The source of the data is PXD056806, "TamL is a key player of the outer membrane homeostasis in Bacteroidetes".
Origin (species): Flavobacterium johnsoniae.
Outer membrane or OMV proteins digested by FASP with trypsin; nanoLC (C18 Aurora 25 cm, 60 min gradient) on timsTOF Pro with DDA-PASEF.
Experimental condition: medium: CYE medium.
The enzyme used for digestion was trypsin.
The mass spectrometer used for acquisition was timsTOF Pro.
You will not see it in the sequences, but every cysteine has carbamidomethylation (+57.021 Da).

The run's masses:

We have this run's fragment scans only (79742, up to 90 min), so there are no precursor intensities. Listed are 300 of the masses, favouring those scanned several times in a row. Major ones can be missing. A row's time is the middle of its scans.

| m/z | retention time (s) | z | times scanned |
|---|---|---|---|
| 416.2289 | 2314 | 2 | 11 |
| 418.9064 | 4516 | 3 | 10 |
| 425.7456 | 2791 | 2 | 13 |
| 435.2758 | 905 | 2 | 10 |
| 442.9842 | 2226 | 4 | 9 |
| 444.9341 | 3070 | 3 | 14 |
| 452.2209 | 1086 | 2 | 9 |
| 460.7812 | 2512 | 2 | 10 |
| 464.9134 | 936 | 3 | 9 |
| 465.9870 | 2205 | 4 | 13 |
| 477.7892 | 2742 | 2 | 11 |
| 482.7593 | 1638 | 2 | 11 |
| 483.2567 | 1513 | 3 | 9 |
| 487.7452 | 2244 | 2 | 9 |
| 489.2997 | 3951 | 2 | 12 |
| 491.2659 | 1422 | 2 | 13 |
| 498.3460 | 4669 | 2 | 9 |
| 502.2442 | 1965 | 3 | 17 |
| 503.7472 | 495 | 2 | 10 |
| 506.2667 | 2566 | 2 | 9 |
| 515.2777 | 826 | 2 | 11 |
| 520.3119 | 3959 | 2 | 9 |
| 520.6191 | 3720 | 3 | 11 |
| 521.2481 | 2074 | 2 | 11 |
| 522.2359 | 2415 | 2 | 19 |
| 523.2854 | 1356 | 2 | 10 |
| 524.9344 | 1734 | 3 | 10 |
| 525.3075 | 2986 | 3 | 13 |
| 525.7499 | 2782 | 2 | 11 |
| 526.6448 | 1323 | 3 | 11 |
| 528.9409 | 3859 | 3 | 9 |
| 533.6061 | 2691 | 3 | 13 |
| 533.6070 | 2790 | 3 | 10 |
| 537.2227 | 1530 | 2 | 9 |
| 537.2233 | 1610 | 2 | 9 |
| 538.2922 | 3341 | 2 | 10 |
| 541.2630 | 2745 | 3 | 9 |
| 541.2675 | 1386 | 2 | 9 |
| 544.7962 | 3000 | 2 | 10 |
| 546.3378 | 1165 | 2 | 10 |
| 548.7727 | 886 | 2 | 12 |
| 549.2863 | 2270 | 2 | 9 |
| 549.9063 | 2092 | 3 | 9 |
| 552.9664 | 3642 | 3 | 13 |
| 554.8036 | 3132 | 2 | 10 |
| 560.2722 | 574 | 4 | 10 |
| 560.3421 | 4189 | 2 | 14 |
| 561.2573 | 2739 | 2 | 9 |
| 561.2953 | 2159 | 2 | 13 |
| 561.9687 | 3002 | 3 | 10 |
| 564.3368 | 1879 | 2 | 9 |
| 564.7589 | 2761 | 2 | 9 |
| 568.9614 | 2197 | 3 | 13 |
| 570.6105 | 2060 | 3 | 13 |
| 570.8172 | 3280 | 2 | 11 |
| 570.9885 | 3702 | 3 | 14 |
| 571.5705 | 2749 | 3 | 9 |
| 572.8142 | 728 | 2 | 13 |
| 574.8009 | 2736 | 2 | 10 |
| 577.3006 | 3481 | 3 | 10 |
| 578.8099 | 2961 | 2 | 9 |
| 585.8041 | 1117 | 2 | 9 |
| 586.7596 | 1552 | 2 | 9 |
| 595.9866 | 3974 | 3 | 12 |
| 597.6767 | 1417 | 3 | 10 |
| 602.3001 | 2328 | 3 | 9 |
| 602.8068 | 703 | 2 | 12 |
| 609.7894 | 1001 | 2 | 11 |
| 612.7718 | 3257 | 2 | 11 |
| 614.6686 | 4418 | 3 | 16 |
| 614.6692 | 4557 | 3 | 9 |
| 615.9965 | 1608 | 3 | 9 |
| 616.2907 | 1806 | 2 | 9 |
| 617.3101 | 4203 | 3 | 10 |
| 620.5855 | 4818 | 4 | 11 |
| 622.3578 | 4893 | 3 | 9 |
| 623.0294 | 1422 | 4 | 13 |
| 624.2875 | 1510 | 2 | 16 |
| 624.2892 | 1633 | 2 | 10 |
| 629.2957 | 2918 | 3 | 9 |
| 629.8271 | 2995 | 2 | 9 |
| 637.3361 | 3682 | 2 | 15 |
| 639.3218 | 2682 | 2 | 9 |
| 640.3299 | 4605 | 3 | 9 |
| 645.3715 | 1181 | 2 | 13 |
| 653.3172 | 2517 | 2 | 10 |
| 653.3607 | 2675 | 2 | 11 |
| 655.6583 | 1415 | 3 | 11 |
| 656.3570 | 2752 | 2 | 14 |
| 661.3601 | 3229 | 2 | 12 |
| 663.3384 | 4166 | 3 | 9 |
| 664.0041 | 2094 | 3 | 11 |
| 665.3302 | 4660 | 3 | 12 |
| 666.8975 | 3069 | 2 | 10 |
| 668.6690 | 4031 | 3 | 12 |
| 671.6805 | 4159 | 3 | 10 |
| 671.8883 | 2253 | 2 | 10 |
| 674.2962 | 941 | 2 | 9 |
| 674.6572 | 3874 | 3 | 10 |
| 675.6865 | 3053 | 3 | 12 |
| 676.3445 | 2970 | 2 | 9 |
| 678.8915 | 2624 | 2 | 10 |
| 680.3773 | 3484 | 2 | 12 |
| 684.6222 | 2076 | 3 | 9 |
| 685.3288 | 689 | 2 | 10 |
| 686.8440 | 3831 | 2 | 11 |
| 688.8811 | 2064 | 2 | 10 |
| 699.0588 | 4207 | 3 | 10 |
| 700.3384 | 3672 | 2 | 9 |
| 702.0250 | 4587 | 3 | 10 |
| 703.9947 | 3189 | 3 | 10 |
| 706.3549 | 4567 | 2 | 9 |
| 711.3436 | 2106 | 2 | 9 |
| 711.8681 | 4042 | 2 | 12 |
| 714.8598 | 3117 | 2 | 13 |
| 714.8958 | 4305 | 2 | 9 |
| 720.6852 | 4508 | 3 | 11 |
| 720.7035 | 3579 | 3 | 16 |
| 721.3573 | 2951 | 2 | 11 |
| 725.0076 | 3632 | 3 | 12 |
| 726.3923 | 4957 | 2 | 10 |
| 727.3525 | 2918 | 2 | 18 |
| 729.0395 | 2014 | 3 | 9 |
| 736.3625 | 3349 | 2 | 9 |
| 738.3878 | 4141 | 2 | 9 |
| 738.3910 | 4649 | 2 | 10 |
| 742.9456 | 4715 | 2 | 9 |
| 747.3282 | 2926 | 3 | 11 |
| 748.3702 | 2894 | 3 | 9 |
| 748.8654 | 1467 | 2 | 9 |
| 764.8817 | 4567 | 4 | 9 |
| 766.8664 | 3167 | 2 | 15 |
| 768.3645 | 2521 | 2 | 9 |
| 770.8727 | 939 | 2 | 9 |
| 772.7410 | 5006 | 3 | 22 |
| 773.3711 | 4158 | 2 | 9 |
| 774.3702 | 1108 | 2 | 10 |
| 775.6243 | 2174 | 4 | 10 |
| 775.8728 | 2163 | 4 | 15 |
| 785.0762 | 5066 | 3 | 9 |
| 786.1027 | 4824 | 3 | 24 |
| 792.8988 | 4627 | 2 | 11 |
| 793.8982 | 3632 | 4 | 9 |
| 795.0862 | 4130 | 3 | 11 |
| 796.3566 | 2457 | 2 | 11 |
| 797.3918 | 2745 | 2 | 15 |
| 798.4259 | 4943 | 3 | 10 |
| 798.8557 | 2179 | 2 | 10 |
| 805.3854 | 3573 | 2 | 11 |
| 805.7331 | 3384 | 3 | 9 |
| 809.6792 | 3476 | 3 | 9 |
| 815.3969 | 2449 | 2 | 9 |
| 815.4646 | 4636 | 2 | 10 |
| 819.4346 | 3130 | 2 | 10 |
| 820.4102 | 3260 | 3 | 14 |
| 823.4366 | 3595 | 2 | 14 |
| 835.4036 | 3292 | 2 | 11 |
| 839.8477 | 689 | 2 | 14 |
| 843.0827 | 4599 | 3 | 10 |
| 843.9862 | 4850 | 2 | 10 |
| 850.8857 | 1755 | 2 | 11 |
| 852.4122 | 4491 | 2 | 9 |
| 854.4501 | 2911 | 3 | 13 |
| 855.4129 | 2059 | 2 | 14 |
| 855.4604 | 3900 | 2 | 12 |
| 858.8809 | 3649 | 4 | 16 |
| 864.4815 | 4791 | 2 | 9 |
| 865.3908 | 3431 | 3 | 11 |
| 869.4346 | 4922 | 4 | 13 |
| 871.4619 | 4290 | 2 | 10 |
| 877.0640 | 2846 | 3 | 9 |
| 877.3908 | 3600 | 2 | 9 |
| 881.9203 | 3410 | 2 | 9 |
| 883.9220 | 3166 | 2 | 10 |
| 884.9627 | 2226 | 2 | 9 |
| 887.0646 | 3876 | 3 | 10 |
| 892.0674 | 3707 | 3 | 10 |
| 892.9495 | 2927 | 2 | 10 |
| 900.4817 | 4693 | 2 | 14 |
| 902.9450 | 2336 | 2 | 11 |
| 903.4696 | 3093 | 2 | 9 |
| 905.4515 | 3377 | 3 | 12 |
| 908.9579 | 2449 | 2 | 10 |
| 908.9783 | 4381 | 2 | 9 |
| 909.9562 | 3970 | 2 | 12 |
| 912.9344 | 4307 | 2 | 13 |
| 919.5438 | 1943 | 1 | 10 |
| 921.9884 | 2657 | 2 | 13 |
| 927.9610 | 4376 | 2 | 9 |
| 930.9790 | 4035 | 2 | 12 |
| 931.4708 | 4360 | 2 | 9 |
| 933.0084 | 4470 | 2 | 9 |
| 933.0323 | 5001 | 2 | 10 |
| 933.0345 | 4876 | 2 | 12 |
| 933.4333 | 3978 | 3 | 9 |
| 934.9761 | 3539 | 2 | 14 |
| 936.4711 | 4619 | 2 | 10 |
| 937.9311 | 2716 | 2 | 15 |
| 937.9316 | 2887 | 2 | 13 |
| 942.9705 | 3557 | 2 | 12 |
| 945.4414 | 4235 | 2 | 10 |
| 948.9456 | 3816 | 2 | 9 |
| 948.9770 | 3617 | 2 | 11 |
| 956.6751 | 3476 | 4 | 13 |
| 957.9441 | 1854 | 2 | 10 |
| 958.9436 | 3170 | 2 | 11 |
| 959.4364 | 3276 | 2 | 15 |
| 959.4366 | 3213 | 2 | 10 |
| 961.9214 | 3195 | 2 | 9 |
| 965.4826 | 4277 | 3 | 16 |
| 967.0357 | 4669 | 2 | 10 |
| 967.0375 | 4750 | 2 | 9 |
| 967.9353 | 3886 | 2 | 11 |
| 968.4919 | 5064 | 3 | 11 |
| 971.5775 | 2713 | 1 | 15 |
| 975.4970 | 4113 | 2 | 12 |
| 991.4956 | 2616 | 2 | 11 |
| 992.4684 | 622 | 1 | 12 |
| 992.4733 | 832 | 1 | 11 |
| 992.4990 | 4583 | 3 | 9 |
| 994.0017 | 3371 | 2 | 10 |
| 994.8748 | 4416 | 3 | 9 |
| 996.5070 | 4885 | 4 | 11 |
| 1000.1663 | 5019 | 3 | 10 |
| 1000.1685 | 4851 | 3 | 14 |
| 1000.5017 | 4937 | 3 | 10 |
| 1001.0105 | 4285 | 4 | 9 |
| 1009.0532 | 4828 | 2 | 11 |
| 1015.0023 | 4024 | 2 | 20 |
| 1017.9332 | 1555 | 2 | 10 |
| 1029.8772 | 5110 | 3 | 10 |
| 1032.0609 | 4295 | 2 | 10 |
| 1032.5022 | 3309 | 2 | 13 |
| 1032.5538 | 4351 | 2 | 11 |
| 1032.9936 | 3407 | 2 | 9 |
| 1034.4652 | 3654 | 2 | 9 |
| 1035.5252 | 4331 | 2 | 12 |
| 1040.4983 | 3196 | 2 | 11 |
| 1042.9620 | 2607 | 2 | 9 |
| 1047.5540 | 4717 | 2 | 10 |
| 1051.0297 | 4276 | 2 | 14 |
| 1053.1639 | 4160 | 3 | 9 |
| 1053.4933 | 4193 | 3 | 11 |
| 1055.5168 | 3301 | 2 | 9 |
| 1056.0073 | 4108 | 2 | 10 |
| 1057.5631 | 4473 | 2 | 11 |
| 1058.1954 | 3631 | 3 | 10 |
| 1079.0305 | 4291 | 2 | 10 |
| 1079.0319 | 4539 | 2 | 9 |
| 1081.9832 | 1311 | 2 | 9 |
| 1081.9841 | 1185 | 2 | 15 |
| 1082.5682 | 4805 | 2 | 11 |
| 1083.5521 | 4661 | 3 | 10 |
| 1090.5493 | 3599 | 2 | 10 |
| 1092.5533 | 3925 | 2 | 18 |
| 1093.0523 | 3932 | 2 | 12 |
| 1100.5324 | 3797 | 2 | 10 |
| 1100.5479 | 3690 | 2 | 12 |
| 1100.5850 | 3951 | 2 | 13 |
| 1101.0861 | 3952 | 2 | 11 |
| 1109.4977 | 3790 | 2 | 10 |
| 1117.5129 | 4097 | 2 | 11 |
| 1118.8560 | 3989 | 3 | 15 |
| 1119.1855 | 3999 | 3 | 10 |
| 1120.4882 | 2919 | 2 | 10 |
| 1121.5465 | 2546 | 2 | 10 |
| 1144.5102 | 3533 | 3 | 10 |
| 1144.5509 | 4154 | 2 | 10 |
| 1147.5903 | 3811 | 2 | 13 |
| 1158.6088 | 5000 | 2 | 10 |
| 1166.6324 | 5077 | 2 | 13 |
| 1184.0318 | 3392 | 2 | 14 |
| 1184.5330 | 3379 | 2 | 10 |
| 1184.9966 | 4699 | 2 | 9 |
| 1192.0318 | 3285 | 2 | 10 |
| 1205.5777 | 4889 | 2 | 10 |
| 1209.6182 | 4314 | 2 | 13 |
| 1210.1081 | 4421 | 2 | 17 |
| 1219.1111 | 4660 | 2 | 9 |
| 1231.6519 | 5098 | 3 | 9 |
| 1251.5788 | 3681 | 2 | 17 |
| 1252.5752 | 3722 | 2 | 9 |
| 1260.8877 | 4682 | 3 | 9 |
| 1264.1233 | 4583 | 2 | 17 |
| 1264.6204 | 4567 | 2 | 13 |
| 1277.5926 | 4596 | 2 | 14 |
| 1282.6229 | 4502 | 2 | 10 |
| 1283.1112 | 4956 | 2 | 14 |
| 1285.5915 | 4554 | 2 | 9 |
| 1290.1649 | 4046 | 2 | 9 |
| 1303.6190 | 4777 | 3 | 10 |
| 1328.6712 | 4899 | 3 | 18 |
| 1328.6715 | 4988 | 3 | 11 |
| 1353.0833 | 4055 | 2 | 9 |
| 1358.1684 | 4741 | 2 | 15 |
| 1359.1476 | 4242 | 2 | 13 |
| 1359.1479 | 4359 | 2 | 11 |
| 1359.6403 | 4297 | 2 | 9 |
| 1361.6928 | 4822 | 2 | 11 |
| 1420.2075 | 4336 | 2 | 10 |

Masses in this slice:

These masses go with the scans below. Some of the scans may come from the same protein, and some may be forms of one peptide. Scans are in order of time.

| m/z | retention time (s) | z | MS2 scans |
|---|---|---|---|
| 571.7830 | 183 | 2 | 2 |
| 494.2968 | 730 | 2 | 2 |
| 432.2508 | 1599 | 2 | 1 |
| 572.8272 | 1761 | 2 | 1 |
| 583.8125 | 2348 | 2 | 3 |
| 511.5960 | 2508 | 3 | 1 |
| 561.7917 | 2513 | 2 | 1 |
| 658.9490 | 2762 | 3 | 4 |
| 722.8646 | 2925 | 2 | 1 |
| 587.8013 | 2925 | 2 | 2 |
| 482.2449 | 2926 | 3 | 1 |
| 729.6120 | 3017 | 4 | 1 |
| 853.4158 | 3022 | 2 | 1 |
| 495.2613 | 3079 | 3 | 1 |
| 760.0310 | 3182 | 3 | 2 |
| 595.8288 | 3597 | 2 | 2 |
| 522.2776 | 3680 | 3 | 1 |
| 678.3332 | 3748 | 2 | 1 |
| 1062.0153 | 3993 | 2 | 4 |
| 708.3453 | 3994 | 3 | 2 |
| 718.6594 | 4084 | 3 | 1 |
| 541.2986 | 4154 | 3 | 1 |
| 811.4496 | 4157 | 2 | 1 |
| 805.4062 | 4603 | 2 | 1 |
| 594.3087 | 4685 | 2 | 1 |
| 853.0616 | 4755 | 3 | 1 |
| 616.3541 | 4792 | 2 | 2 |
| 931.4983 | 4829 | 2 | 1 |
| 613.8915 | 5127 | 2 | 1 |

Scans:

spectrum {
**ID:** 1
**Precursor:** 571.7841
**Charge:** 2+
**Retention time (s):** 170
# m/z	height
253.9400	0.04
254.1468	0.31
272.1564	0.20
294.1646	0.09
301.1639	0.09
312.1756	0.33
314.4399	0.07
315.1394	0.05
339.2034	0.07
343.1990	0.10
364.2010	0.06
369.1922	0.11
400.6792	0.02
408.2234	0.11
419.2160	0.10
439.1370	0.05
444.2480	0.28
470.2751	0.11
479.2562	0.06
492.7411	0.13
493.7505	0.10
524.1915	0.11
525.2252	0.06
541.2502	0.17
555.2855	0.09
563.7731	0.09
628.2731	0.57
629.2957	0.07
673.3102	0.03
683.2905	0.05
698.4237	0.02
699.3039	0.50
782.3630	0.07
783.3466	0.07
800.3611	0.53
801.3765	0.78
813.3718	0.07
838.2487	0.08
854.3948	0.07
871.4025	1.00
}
Proposed sequence: ASIATASNDHR [firm, 99%]
Interpreted peaks: [(254.1468, "b3-H2O"), (272.1564, "b3"), (294.1646, "y2-H2O"), (312.1756, "y2"), (343.1990, "b4"), (400.6792, "y7 2+"), (444.2480, "b5"), (492.7411, "y9 2+"), (541.2502, "y4"), (628.2731, "y5"), (699.3039, "y6"), (782.3630, "y7-H2O"), (783.3466, "y7-NH3"), (800.3611, "y7"), (813.3718, "b9-H2O"), (871.4025, "y8")]

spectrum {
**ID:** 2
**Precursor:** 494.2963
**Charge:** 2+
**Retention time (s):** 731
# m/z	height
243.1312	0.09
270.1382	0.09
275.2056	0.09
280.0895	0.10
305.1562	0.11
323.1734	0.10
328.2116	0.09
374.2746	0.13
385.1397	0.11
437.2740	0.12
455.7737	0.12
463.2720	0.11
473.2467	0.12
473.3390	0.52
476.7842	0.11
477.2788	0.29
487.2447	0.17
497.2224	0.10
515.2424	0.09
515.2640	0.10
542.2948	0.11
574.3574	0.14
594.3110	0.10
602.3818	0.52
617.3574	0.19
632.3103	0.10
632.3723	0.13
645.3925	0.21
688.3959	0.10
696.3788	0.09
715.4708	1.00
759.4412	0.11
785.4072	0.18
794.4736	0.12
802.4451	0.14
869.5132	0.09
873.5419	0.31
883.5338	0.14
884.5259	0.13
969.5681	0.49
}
Proposed sequence: NGTIEVVKK [firm, 99%]
Interpreted peaks: [(275.2056, "y2"), (374.2746, "y3"), (437.2740, "y8 2+"), (473.3390, "y4"), (487.2447, "a5"), (515.2424, "b5"), (602.3818, "y5"), (715.4708, "y6"), (873.5419, "y8")]

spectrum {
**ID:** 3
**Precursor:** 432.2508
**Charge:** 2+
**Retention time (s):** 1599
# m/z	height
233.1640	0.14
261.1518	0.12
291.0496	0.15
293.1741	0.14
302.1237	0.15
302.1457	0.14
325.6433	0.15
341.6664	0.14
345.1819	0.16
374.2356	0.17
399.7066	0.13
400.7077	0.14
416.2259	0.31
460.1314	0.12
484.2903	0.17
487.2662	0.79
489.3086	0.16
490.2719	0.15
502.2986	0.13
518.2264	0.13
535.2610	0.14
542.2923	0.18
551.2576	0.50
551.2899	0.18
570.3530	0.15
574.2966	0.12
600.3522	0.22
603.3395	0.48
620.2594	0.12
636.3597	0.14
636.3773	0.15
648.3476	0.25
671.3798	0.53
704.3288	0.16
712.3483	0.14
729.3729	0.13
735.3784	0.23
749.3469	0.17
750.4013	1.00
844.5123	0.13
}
Proposed sequence: IFTQINK [tentative, 60%]; else something unlisted [tentative, 40%]
Interpreted peaks: [(233.1640, "a2"), (261.1518, "y2"), (293.1741, "y5-H2O 2+"), (374.2356, "y3"), (490.2719, "b4"), (502.2986, "y4"), (603.3395, "b5"), (750.4013, "y6")]

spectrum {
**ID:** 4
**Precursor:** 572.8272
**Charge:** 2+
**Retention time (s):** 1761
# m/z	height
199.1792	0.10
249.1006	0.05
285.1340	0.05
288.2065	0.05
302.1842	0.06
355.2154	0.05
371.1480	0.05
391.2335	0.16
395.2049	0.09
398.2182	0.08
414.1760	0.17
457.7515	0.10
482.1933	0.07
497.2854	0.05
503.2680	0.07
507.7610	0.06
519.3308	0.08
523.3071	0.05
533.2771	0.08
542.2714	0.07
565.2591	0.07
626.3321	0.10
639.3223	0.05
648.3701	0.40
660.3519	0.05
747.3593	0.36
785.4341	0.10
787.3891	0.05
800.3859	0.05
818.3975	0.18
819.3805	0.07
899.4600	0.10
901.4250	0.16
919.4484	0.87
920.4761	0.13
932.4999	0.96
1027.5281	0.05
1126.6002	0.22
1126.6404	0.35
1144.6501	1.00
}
Proposed sequence: VLFHEKPFK [firm, 99%]
Interpreted peaks: [(391.2335, "y3"), (395.2049, "internal HEK"), (398.2182, "internal LFH"), (414.1760, "internal FHE"), (457.7515, "y7-H2O 2+"), (497.2854, "b4"), (519.3308, "y4"), (542.2714, "internal FHEK"), (626.3321, "b5"), (648.3701, "y5"), (785.4341, "y6"), (932.4999, "y7"), (1144.6501, "precursor")]

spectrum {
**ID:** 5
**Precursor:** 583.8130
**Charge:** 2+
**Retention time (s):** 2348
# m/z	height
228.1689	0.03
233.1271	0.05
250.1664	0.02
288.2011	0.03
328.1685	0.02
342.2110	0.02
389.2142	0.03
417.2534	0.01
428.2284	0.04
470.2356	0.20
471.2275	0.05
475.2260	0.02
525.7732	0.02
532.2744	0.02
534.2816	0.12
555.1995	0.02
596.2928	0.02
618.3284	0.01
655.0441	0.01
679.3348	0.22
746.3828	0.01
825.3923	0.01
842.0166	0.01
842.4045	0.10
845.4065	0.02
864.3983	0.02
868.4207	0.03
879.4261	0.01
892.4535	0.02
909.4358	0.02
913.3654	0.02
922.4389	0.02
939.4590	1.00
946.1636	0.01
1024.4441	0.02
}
Proposed sequence: VKPYFDEIR [fair, 70%]; else VKPYFEDIR [speculative, 30%]
More than one sequence is compatible with the scan.
Interpreted peaks under the best match: [(228.1689, "b2"), (288.2011, "y2"), (417.2534, "y3"), (470.2356, "y7 2+"), (525.7732, "y8-NH3 2+"), (532.2744, "y4"), (534.2816, "y8 2+"), (618.3284, "b5-NH3"), (679.3348, "y5"), (825.3923, "y6-NH3"), (842.4045, "y6"), (879.4261, "b7"), (922.4389, "y7-NH3"), (939.4590, "y7")]

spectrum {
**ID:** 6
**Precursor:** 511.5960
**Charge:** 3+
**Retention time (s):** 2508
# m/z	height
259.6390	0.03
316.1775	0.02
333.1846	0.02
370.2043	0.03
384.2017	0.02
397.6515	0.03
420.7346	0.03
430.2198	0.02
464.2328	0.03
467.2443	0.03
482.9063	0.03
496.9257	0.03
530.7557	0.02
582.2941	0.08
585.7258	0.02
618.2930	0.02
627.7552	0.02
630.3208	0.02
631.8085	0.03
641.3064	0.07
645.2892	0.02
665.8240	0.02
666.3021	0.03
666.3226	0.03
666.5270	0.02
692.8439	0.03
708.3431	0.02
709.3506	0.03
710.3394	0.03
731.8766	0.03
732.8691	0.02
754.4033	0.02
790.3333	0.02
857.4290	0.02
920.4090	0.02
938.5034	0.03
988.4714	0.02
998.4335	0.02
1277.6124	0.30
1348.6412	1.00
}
Proposed sequence: ALANSRPDLMMTGR [firm, 99%]
Interpreted peaks: [(333.1846, "y3"), (370.2043, "b4"), (464.2328, "y4"), (582.2941, "y10 2+"), (665.8240, "y12-H2O 2+"), (666.3226, "y12-NH3 2+"), (708.3431, "y6"), (938.5034, "b9"), (1277.6124, "y11"), (1348.6412, "y12")]

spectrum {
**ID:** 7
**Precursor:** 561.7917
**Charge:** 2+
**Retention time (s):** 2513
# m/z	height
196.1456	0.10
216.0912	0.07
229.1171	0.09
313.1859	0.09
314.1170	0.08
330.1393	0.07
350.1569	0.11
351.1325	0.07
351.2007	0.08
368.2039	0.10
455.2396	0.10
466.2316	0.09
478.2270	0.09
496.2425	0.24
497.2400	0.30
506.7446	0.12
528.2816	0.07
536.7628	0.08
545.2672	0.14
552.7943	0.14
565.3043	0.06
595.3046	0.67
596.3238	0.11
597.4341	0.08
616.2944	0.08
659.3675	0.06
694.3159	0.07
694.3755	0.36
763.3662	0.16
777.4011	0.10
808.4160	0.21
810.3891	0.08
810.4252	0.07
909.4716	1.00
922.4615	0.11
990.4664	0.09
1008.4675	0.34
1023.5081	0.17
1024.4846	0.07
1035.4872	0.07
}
Proposed sequence: VNTNVVSDFK [firm, 99%]
Interpreted peaks: [(313.1859, "internal NVV"), (330.1393, "internal NTN"), (455.2396, "y8 2+"), (478.2270, "y4-H2O"), (496.2425, "y4"), (528.2816, "b5"), (552.7943, "precursor-H2O 2+"), (595.3046, "y5"), (694.3755, "y6"), (808.4160, "y7"), (909.4716, "y8"), (1023.5081, "y9")]

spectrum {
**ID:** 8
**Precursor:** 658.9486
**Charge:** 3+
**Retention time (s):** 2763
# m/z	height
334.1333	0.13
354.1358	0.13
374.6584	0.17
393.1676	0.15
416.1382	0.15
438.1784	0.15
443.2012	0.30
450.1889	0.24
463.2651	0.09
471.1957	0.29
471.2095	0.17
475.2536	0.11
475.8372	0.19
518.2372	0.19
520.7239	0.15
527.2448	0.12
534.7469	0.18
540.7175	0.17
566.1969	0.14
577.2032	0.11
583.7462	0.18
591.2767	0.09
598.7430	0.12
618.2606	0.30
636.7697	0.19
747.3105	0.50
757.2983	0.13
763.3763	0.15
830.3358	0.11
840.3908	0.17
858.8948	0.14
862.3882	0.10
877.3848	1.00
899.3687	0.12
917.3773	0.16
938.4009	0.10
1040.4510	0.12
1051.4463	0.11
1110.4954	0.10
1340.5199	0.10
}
Proposed sequence: HDAFFETSYDGNESVEK [good, 90%]
Interpreted peaks: [(416.1382, "internal DGNE"), (443.2012, "a4"), (471.1957, "b4"), (520.7239, "y9 2+"), (540.7175, "b9-H2O 2+"), (618.2606, "b5"), (747.3105, "b6"), (757.2983, "b13 2+"), (830.3358, "b7-H2O"), (877.3848, "y8"), (917.3773, "b8-H2O"), (1040.4510, "y9"), (1340.5199, "y12-NH3")]

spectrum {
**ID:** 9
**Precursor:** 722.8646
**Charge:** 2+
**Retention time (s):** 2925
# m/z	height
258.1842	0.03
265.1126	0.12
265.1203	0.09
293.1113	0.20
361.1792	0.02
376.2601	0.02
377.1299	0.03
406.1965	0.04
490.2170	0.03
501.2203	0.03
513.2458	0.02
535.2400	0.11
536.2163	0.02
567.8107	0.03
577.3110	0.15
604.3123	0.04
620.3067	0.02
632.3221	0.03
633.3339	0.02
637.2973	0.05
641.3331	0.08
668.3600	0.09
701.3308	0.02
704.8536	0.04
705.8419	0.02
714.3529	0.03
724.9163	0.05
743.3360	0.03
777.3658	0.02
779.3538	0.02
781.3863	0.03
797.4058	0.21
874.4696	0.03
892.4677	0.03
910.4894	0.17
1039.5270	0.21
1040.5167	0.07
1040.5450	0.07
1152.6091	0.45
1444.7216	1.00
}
Proposed sequence: YEIELEEYTKK [firm, 99%]
Interpreted peaks: [(258.1842, "y2-NH3"), (265.1203, "a2"), (293.1113, "b2"), (376.2601, "y3"), (406.1965, "b3"), (501.2203, "internal ELEE"), (535.2400, "b4"), (567.8107, "y9-H2O 2+"), (632.3221, "y10-H2O 2+"), (641.3331, "y10 2+"), (668.3600, "y5"), (714.3529, "precursor-NH3 2+"), (777.3658, "b6"), (797.4058, "y6"), (892.4677, "y7-H2O"), (910.4894, "y7"), (1039.5270, "y8"), (1152.6091, "y9"), (1444.7216, "precursor")]

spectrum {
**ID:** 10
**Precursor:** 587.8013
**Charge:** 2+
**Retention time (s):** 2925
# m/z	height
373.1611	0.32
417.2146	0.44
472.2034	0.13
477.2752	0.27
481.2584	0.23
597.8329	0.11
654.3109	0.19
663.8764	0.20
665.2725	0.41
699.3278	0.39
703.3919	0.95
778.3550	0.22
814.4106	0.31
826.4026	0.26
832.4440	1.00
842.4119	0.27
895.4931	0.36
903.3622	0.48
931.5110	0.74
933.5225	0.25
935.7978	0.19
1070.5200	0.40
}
Proposed sequence: NEVENLIESK [good, 90%]
Interpreted peaks: [(472.2034, "b4"), (699.3278, "b6"), (703.3919, "y6"), (832.4440, "y7"), (931.5110, "y8")]

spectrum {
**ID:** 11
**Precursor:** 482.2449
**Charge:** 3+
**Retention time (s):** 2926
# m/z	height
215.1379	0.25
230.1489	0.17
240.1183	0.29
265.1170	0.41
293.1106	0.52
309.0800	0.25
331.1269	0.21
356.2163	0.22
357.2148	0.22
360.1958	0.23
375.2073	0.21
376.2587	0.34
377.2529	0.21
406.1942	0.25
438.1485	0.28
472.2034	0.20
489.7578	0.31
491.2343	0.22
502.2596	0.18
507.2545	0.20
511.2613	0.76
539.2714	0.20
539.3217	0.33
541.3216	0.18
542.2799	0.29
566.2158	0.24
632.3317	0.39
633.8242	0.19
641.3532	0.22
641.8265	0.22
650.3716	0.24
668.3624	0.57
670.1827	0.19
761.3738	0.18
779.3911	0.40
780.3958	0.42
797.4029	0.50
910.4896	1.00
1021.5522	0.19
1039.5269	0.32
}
The same neutral mass as scan 9, at another charge and at about the same time. Recurring here: that scan's b2, b3, y3, y5, y6, y7 and y8.
Proposed sequence: YEIELEEYTKK [firm, 99%]
Interpreted peaks: [(230.1489, "internal TK"), (265.1170, "a2"), (293.1106, "b2"), (356.2163, "internal IEL"), (376.2587, "y3"), (406.1942, "b3"), (511.2613, "y8-H2O 2+"), (539.3217, "y4"), (632.3317, "y10-H2O 2+"), (668.3624, "y5"), (779.3911, "y6-H2O"), (797.4029, "y6"), (910.4896, "y7"), (1039.5269, "y8")]

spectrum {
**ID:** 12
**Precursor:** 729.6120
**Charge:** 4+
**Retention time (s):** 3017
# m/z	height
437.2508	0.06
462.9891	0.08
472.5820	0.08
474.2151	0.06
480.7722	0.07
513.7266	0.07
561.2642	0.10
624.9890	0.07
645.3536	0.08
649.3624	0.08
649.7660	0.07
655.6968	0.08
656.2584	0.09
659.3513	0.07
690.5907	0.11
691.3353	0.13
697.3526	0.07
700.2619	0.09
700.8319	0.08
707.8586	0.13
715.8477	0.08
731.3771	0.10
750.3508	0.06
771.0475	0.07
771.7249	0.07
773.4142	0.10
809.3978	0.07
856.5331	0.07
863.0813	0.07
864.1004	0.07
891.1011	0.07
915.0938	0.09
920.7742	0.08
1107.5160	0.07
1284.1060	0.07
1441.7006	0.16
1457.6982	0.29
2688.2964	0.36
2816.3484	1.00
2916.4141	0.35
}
Proposed sequence: VGATYNWHDKTDLPTEEGKQELIDR [good, 90%]
Interpreted peaks: [(513.7266, "b9-H2O 2+"), (645.3536, "y5"), (707.8586, "y12 2+"), (773.4142, "y6"), (863.0813, "y21 3+"), (2688.2964, "y22"), (2816.3484, "y24")]

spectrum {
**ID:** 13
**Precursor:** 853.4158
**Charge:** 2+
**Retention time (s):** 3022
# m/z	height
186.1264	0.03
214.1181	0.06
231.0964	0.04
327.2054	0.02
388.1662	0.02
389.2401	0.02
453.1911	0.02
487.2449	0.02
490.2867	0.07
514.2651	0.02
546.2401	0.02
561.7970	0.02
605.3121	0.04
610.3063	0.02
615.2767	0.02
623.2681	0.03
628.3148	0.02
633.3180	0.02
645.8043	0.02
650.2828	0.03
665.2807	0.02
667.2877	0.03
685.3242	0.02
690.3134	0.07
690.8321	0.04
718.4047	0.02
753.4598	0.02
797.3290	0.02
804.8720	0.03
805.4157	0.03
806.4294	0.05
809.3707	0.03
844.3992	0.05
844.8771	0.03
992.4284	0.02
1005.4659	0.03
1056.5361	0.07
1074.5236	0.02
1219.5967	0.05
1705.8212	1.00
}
Proposed sequence: VNICYGGHSIDTEIK [firm, 99%]
Interpreted peaks: [(186.1264, "a2"), (214.1181, "b2"), (327.2054, "b3"), (388.1662, "internal NIC"), (389.2401, "y3"), (490.2867, "y4"), (605.3121, "y5"), (610.3063, "y11 2+"), (650.2828, "b12-H2O 2+"), (690.3134, "y12 2+"), (718.4047, "y6"), (805.4157, "y7"), (844.3992, "precursor-H2O 2+"), (1056.5361, "y10"), (1219.5967, "y11"), (1705.8212, "precursor")]

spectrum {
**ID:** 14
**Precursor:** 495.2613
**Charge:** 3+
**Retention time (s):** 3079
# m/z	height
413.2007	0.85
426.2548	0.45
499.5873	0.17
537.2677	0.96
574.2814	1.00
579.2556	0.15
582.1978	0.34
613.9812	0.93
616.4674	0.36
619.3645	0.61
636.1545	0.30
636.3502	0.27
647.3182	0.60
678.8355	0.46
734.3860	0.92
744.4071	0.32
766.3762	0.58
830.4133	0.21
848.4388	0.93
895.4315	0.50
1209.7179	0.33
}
Proposed sequence: KSNLFGSNVFNEK [good, 90%]
Interpreted peaks: [(537.2677, "y4"), (734.3860, "b7"), (830.4133, "b8-H2O"), (848.4388, "b8")]

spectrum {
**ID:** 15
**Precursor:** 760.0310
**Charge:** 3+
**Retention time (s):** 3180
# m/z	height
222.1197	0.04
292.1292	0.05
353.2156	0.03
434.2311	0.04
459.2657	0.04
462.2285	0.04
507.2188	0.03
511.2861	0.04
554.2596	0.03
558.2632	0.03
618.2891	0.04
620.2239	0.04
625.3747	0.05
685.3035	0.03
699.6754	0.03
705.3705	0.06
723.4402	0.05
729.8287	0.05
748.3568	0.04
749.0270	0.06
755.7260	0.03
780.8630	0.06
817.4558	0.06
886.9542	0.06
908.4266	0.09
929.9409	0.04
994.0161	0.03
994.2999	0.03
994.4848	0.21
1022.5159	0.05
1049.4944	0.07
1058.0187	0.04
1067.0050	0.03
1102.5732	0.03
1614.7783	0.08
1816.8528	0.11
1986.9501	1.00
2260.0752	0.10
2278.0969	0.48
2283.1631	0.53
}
Proposed sequence: YQGIDSPHDYGEVLHTGYVK [good, 90%]
Interpreted peaks: [(292.1292, "b2"), (462.2285, "b4"), (507.2188, "b9 2+"), (817.4558, "y7"), (1049.4944, "y19-NH3 2+"), (1058.0187, "y19 2+"), (1102.5732, "y10"), (1614.7783, "y14"), (1816.8528, "y16"), (1986.9501, "y18")]

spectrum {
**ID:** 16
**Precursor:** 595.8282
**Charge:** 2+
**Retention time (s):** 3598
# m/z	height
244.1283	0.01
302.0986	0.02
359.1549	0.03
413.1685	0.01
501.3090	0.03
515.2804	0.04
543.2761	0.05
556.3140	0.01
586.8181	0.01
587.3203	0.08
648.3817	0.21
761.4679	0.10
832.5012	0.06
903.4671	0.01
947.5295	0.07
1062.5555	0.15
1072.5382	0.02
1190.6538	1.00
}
Proposed sequence: KDDAIFNVLR [firm, 99%]
Interpreted peaks: [(244.1283, "b2"), (302.0986, "internal DDA"), (359.1549, "b3"), (413.1685, "b4-NH3"), (501.3090, "y4"), (515.2804, "a5"), (543.2761, "b5"), (586.8181, "precursor-H2O 2+"), (587.3203, "precursor-NH3 2+"), (648.3817, "y5"), (761.4679, "y6"), (832.5012, "y7"), (947.5295, "y8"), (1062.5555, "y9"), (1190.6538, "precursor")]

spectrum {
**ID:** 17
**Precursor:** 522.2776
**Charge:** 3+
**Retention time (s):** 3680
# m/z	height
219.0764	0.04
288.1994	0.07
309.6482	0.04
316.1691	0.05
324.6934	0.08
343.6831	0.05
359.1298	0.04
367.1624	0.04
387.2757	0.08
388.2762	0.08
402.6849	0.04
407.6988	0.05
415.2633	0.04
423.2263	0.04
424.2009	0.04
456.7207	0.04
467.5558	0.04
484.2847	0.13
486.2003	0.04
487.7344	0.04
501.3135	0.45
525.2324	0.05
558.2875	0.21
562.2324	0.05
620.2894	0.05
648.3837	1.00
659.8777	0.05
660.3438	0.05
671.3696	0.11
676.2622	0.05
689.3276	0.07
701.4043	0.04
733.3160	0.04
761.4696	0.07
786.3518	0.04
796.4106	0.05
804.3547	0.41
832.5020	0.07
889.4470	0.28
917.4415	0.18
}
Against scan 16, this peptide measures about 374.17 Da heavier. Shared peaks include scan 16's y4, y5, y6 and y7. Shifted by that mass: scan 16's b3 to 733.3160 (b6 here), b5 to 917.4415 (b8 here).
Proposed sequence: DMKKDDAIFNVLR [firm, 99%]
Interpreted peaks: [(219.0764, "a2"), (288.1994, "y2"), (309.6482, "b5 2+"), (324.6934, "y5 2+"), (367.1624, "b6 2+"), (387.2757, "y3"), (402.6849, "b7 2+"), (484.2847, "y4-NH3"), (501.3135, "y4"), (648.3837, "y5"), (659.8777, "y11 2+"), (733.3160, "b6"), (761.4696, "y6"), (786.3518, "b7-H2O"), (804.3547, "b7"), (832.5020, "y7"), (889.4470, "a8"), (917.4415, "b8")]

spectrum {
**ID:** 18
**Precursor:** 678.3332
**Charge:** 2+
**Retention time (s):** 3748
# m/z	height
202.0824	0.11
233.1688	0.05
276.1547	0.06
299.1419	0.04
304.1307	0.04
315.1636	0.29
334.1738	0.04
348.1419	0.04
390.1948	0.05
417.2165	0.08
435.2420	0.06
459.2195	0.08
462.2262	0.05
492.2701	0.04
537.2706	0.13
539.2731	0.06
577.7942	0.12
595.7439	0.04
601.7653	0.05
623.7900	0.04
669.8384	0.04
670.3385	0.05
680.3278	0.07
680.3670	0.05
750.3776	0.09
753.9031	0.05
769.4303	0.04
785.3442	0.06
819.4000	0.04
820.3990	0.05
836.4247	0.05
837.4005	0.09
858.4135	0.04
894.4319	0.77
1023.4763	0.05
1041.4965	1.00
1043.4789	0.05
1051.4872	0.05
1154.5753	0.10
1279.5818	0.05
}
Proposed sequence: SNLFGSNVFNEK [firm, 99%]
Interpreted peaks: [(202.0824, "b2"), (276.1547, "y2"), (315.1636, "b3"), (390.1948, "y3"), (462.2262, "b4"), (537.2706, "y4"), (577.7942, "y10 2+"), (750.3776, "y6"), (819.4000, "b8"), (820.3990, "y7-NH3"), (837.4005, "y7"), (894.4319, "y8"), (1023.4763, "y9-H2O"), (1041.4965, "y9"), (1154.5753, "y10")]

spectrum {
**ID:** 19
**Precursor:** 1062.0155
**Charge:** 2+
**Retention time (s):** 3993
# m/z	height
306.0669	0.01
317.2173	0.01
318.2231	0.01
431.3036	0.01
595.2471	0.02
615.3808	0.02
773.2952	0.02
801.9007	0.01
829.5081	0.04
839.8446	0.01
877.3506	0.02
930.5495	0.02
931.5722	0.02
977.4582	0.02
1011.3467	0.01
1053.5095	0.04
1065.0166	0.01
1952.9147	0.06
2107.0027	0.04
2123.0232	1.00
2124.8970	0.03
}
Proposed sequence: AVGSNSNCSNAMTTLNAIVAK [good, 90%]
Interpreted peaks: [(317.2173, "y3"), (615.3808, "y6"), (773.2952, "b8-NH3"), (829.5081, "y8"), (877.3506, "b9"), (930.5495, "y9"), (1053.5095, "precursor-NH3 2+"), (1952.9147, "y19"), (2123.0232, "precursor")]

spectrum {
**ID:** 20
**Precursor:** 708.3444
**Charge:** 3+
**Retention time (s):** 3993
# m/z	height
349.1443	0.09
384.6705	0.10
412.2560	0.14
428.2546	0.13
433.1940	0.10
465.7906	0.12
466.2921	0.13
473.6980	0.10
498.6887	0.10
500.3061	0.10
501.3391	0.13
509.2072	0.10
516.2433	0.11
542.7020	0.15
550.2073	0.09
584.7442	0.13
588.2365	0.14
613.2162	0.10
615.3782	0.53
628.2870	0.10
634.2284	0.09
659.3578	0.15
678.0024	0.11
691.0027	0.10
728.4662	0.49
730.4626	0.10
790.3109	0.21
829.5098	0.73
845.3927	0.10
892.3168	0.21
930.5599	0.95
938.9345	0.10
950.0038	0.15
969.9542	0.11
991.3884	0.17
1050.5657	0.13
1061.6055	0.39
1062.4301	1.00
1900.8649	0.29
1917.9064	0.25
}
The same neutral mass as scan 19, at another charge and at about the same time. The peaks in common include scan 19's y6, y8 and y9.
Proposed sequence: AVGSNSNCSNAMTTLNAIVAK [good, 90%]
Interpreted peaks: [(412.2560, "internal LNAI"), (465.7906, "y9 2+"), (466.2921, "y9 2+ iso1"), (501.3391, "y5"), (516.2433, "b6"), (615.3782, "y6"), (728.4662, "y7"), (790.3109, "b8"), (829.5098, "y8"), (930.5599, "y9"), (991.3884, "b10"), (1061.6055, "y10"), (1062.4301, "b11")]

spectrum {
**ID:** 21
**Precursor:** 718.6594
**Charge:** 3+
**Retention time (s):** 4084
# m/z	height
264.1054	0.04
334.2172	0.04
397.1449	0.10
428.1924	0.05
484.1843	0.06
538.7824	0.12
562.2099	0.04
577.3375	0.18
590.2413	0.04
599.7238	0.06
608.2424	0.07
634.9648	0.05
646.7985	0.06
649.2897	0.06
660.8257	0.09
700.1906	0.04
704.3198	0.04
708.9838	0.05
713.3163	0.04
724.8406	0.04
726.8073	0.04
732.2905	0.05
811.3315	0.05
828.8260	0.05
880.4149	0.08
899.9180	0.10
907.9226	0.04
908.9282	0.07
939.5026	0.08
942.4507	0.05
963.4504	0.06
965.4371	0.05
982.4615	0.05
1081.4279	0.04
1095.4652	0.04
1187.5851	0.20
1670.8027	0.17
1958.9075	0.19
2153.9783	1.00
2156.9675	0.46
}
Proposed sequence: no peptide assigned

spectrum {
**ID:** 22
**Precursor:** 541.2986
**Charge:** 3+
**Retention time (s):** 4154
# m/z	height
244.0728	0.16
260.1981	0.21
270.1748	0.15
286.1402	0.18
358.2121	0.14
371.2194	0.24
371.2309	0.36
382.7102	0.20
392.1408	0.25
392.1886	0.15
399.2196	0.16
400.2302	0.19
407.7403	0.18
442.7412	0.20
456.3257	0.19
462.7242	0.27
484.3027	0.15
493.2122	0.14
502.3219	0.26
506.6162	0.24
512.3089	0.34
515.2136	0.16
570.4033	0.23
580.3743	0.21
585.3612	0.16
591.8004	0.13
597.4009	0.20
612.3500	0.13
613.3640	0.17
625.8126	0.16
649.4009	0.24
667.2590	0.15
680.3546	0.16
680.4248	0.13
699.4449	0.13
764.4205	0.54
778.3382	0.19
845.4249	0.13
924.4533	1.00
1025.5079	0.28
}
Proposed sequence: IKEIITCDFEIIK [firm, 99%]
Interpreted peaks: [(260.1981, "y2"), (371.2309, "b3"), (382.7102, "y6 2+"), (462.7242, "y7 2+"), (502.3219, "y4"), (580.3743, "b5-NH3"), (597.4009, "b5"), (649.4009, "y5"), (680.4248, "b6-H2O"), (764.4205, "y6"), (924.4533, "y7"), (1025.5079, "y8")]

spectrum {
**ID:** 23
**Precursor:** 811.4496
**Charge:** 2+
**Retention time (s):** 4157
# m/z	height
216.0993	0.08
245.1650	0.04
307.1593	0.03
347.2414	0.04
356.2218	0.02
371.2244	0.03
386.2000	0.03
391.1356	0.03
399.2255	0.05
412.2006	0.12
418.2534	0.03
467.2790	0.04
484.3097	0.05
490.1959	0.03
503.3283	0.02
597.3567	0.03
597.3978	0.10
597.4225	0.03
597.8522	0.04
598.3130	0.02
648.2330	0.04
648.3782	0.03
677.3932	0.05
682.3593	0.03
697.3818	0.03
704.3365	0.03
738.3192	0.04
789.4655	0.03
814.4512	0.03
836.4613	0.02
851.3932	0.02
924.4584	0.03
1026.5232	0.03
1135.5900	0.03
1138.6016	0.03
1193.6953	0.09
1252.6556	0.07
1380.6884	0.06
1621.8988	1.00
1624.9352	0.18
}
The same neutral mass as scan 22, at another charge and at about the same time. Shared peaks include that scan's b3, b5 and y7.
Proposed sequence: IKEIITCDFEIIK [good, 90%]
Interpreted peaks: [(371.2244, "b3"), (467.2790, "b4-NH3"), (484.3097, "b4"), (597.3978, "b5"), (924.4584, "y7"), (1138.6016, "y9"), (1380.6884, "y11")]

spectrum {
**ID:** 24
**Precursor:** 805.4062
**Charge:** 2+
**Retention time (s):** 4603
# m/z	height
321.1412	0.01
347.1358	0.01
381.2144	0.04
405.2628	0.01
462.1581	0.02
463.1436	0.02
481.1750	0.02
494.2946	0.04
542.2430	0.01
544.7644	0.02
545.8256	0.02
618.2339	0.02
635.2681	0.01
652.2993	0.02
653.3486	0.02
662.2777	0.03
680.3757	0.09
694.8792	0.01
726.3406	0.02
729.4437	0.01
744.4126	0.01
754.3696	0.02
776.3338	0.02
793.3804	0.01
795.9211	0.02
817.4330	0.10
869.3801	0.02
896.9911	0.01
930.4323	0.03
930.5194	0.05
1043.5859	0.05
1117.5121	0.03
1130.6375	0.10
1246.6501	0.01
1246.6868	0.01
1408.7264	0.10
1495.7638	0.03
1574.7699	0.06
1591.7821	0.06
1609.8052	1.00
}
Proposed sequence: NSYDSLIHWISFK [firm, 99%]
Interpreted peaks: [(347.1358, "b3-H2O"), (381.2144, "y3"), (462.1581, "b4-H2O"), (463.1436, "b4-NH3"), (494.2946, "y4"), (662.2777, "b6-H2O"), (680.3757, "y5"), (776.3338, "b7-NH3"), (793.3804, "b7"), (817.4330, "y6"), (930.4323, "b8"), (930.5194, "y7"), (1043.5859, "y8"), (1130.6375, "y9"), (1408.7264, "y11"), (1495.7638, "y12"), (1609.8052, "precursor")]

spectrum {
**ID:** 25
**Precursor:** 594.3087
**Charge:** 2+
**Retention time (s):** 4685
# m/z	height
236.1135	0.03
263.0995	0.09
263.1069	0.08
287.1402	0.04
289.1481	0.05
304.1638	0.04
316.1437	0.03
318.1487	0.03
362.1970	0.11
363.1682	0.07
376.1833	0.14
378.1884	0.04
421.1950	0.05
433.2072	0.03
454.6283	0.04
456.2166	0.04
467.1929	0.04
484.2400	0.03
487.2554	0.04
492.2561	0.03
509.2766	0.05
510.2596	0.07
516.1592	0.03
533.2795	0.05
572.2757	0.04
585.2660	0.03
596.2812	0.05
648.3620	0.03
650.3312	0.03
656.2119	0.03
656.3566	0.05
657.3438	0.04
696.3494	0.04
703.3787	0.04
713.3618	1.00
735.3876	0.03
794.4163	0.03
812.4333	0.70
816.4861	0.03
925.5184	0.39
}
Proposed sequence: FDIVGFFSQK [firm, 99%]
Interpreted peaks: [(263.0995, "b2"), (304.1638, "internal VGF"), (362.1970, "y3"), (363.1682, "internal FSQ"), (376.1833, "b3"), (509.2766, "y4"), (713.3618, "y6"), (794.4163, "y7-H2O"), (812.4333, "y7"), (925.5184, "y8")]

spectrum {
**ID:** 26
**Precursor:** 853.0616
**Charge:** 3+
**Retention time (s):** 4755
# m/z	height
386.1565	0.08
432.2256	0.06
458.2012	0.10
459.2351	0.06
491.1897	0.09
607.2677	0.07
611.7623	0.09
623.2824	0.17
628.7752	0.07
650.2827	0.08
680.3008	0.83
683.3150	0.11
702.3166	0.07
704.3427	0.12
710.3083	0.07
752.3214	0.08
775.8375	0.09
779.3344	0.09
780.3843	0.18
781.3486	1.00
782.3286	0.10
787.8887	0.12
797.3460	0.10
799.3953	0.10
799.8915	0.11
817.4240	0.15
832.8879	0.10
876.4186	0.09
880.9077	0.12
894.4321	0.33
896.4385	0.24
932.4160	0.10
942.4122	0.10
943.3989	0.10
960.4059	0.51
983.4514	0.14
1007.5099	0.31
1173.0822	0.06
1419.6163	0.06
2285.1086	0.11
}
Proposed sequence: VGNDTYFYPQSFMILTGSNMSGK [good, 90%]
Interpreted peaks: [(623.2824, "y6"), (650.2827, "b6"), (680.3008, "y7"), (704.3427, "internal PQSFMI"), (779.3344, "b7-H2O"), (781.3486, "y8"), (797.3460, "b7"), (799.3953, "y15 2+"), (799.8915, "y15 2+ iso1"), (876.4186, "y9-H2O"), (880.9077, "y16 2+"), (894.4321, "y9"), (932.4160, "a8"), (942.4122, "b8-H2O"), (960.4059, "b8"), (1007.5099, "y10"), (1419.6163, "b12")]

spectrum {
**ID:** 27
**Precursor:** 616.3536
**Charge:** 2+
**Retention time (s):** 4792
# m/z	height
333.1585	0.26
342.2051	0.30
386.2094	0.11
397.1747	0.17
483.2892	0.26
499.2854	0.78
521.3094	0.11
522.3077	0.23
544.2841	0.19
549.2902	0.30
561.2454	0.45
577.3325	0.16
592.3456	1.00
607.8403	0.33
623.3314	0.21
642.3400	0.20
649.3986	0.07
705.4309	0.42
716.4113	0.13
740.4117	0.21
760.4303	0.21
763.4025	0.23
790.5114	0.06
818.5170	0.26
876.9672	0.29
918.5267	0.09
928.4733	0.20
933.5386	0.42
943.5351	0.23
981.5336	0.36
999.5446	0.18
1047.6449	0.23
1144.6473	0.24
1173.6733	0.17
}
Proposed sequence: ANLDLIANFLK [firm, 99%]
Interpreted peaks: [(333.1585, "internal ANF"), (342.2051, "internal LDL"), (397.1747, "b4-NH3"), (521.3094, "y4"), (592.3456, "y5"), (607.8403, "precursor-NH3 2+"), (705.4309, "y6"), (818.5170, "y7"), (933.5386, "y8")]

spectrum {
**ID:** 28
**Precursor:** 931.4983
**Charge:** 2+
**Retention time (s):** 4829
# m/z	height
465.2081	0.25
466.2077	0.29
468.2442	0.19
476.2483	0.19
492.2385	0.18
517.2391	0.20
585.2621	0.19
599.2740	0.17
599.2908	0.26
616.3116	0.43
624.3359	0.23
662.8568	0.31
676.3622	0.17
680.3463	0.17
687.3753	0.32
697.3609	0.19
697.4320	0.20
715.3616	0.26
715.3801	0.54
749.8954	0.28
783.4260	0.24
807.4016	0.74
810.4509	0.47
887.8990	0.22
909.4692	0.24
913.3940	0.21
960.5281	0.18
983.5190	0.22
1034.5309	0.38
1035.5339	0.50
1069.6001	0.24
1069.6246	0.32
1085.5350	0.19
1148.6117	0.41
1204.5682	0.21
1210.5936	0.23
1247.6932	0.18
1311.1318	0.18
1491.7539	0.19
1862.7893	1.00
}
Proposed sequence: SLGINMVLGGIGSVVCASK [good, 90%]
Interpreted peaks: [(465.2081, "y4"), (468.2442, "b5-NH3"), (599.2908, "b6-NH3"), (616.3116, "b6"), (715.3801, "b7"), (807.4016, "y8"), (810.4509, "b8-H2O"), (1034.5309, "y11"), (1491.7539, "y15")]

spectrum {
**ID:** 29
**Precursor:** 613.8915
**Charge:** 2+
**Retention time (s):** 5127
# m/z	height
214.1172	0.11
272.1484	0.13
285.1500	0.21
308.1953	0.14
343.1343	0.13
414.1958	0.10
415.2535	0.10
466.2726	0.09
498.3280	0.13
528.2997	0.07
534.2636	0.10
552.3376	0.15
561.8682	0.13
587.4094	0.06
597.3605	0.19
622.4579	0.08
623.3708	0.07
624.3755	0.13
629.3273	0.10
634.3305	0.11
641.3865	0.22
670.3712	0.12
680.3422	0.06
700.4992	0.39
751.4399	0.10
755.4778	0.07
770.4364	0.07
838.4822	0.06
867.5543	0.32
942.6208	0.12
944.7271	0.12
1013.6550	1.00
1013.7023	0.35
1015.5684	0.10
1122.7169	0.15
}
Proposed sequence: NVAELITLLLK [firm, 99%]
Interpreted peaks: [(214.1172, "b2"), (414.1958, "b4"), (498.3280, "y9-H2O 2+"), (587.4094, "y5"), (700.4992, "y6"), (942.6208, "y8"), (1013.6550, "y9")]

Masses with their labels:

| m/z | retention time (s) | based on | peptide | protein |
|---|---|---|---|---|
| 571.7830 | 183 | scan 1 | ASIATASNDHR | Glutamine synthetase, catalytic region (A5FHE2) |
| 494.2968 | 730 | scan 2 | NGTIEVVKK | DNA mismatch repair protein MutS domain protein (A5FGE2) |
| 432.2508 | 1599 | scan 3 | IFTQINK (uncertain) | DNA mismatch repair protein MutS domain protein (A5FGE2), if the peptide is right |
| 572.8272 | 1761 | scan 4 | VLFHEKPFK | Glutamine synthetase, catalytic region (A5FHE2) |
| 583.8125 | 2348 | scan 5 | VKPYFDEIR (uncertain) | Glutamine synthetase, catalytic region (A5FHE2), if the peptide is right |
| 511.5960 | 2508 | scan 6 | ALANSRPDLMMTGR | Glutamine synthetase, catalytic region (A5FHE2) |
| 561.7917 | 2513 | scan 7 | VNTNVVSDFK | Conserved hypothetical membrane protein (A5FH48) |
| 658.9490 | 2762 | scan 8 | HDAFFETSYDGNESVEK | Glutamine synthetase, catalytic region (A5FHE2) |
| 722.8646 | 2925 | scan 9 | YEIELEEYTKK | Glutamine synthetase, catalytic region (A5FHE2) |
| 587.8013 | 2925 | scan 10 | NEVENLIESK | Glutamine synthetase, catalytic region (A5FHE2) |
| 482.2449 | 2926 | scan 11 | YEIELEEYTKK | Glutamine synthetase, catalytic region (A5FHE2) |
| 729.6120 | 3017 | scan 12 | VGATYNWHDKTDLPTEEGKQELIDR | Glycine/D-amino acid oxidase (A0A1M5FPL2) |
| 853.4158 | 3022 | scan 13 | VNICYGGHSIDTEIK | Superfamily II DNA and RNA helicase (A0A1M5M293) |
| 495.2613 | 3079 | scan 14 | KSNLFGSNVFNEK | Glutamine synthetase, catalytic region (A5FHE2) |
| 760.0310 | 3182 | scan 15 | YQGIDSPHDYGEVLHTGYVK | Glycine/D-amino acid oxidase (A0A1M5FPL2) |
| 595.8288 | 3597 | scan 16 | KDDAIFNVLR | Glutamine synthetase, catalytic region (A5FHE2) |
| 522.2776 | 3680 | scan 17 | DMKKDDAIFNVLR | Glutamine synthetase, catalytic region (A5FHE2) |
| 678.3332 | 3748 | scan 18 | SNLFGSNVFNEK | Glutamine synthetase, catalytic region (A5FHE2) |
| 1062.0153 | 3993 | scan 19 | AVGSNSNCSNAMTTLNAIVAK | Glutamine synthetase, catalytic region (A5FHE2) |
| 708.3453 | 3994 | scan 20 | AVGSNSNCSNAMTTLNAIVAK | Glutamine synthetase, catalytic region (A5FHE2) |
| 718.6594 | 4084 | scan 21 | unlabelled | - |
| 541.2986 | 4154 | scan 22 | IKEIITCDFEIIK | Glycine/D-amino acid oxidase (A0A1M5FPL2) |
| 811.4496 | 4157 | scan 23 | IKEIITCDFEIIK | Glycine/D-amino acid oxidase (A0A1M5FPL2) |
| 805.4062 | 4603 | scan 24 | NSYDSLIHWISFK | DNA mismatch repair protein MutS domain protein (A5FGE2) |
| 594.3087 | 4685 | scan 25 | FDIVGFFSQK | Superfamily II DNA and RNA helicase (A0A1M5M293) |
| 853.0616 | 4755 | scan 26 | VGNDTYFYPQSFMILTGSNMSGK | DNA mismatch repair protein MutS domain protein (A5FGE2) |
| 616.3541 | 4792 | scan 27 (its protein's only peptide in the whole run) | ANLDLIANFLK | Haloacid dehalogenase (A0A1J7CMI2) (rests on one peptide) |
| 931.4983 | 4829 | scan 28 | SLGINMVLGGIGSVVCASK | DNA mismatch repair protein MutS domain protein (A5FGE2) |
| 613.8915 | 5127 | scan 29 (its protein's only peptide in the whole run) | NVAELITLLLK | DNA-binding response regulator (A0A1J7BXQ6) (rests on one peptide) |

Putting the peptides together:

- Scans 1, 4, 6, 8, 9, 10, 11, 14, 16, 17, 18, 19 and 20: 11 peptides of Glutamine synthetase, catalytic region (Fjoh_2345, A5FHE2). These scans cover residues 26-38, 101-117, 224-237, 326-334, 388-398, 475-495, 502-524 and 590-600 of its 729 residues. Scan 5 may belong here too.
- Scans 2, 24, 26 and 28: 4 peptides of DNA mismatch repair protein MutS domain protein (Fjoh_2709, A5FGE2). These scans cover residues 186-198, 406-428, 434-452 and 514-522 of its 590 residues. Scan 3 may belong here too.
- Scans 12, 15, 22 and 23: 3 peptides of Glycine/D-amino acid oxidase (SAMN05444388_10138, A0A1M5FPL2). These scans cover residues 122-141 and 242-279 of its 357 residues.
- Scans 13 and 25: 2 peptides of Superfamily II DNA and RNA helicase (SAMN05444388_10423, A0A1M5M293). These scans cover residues 93-107 and 381-390 of its 453 residues.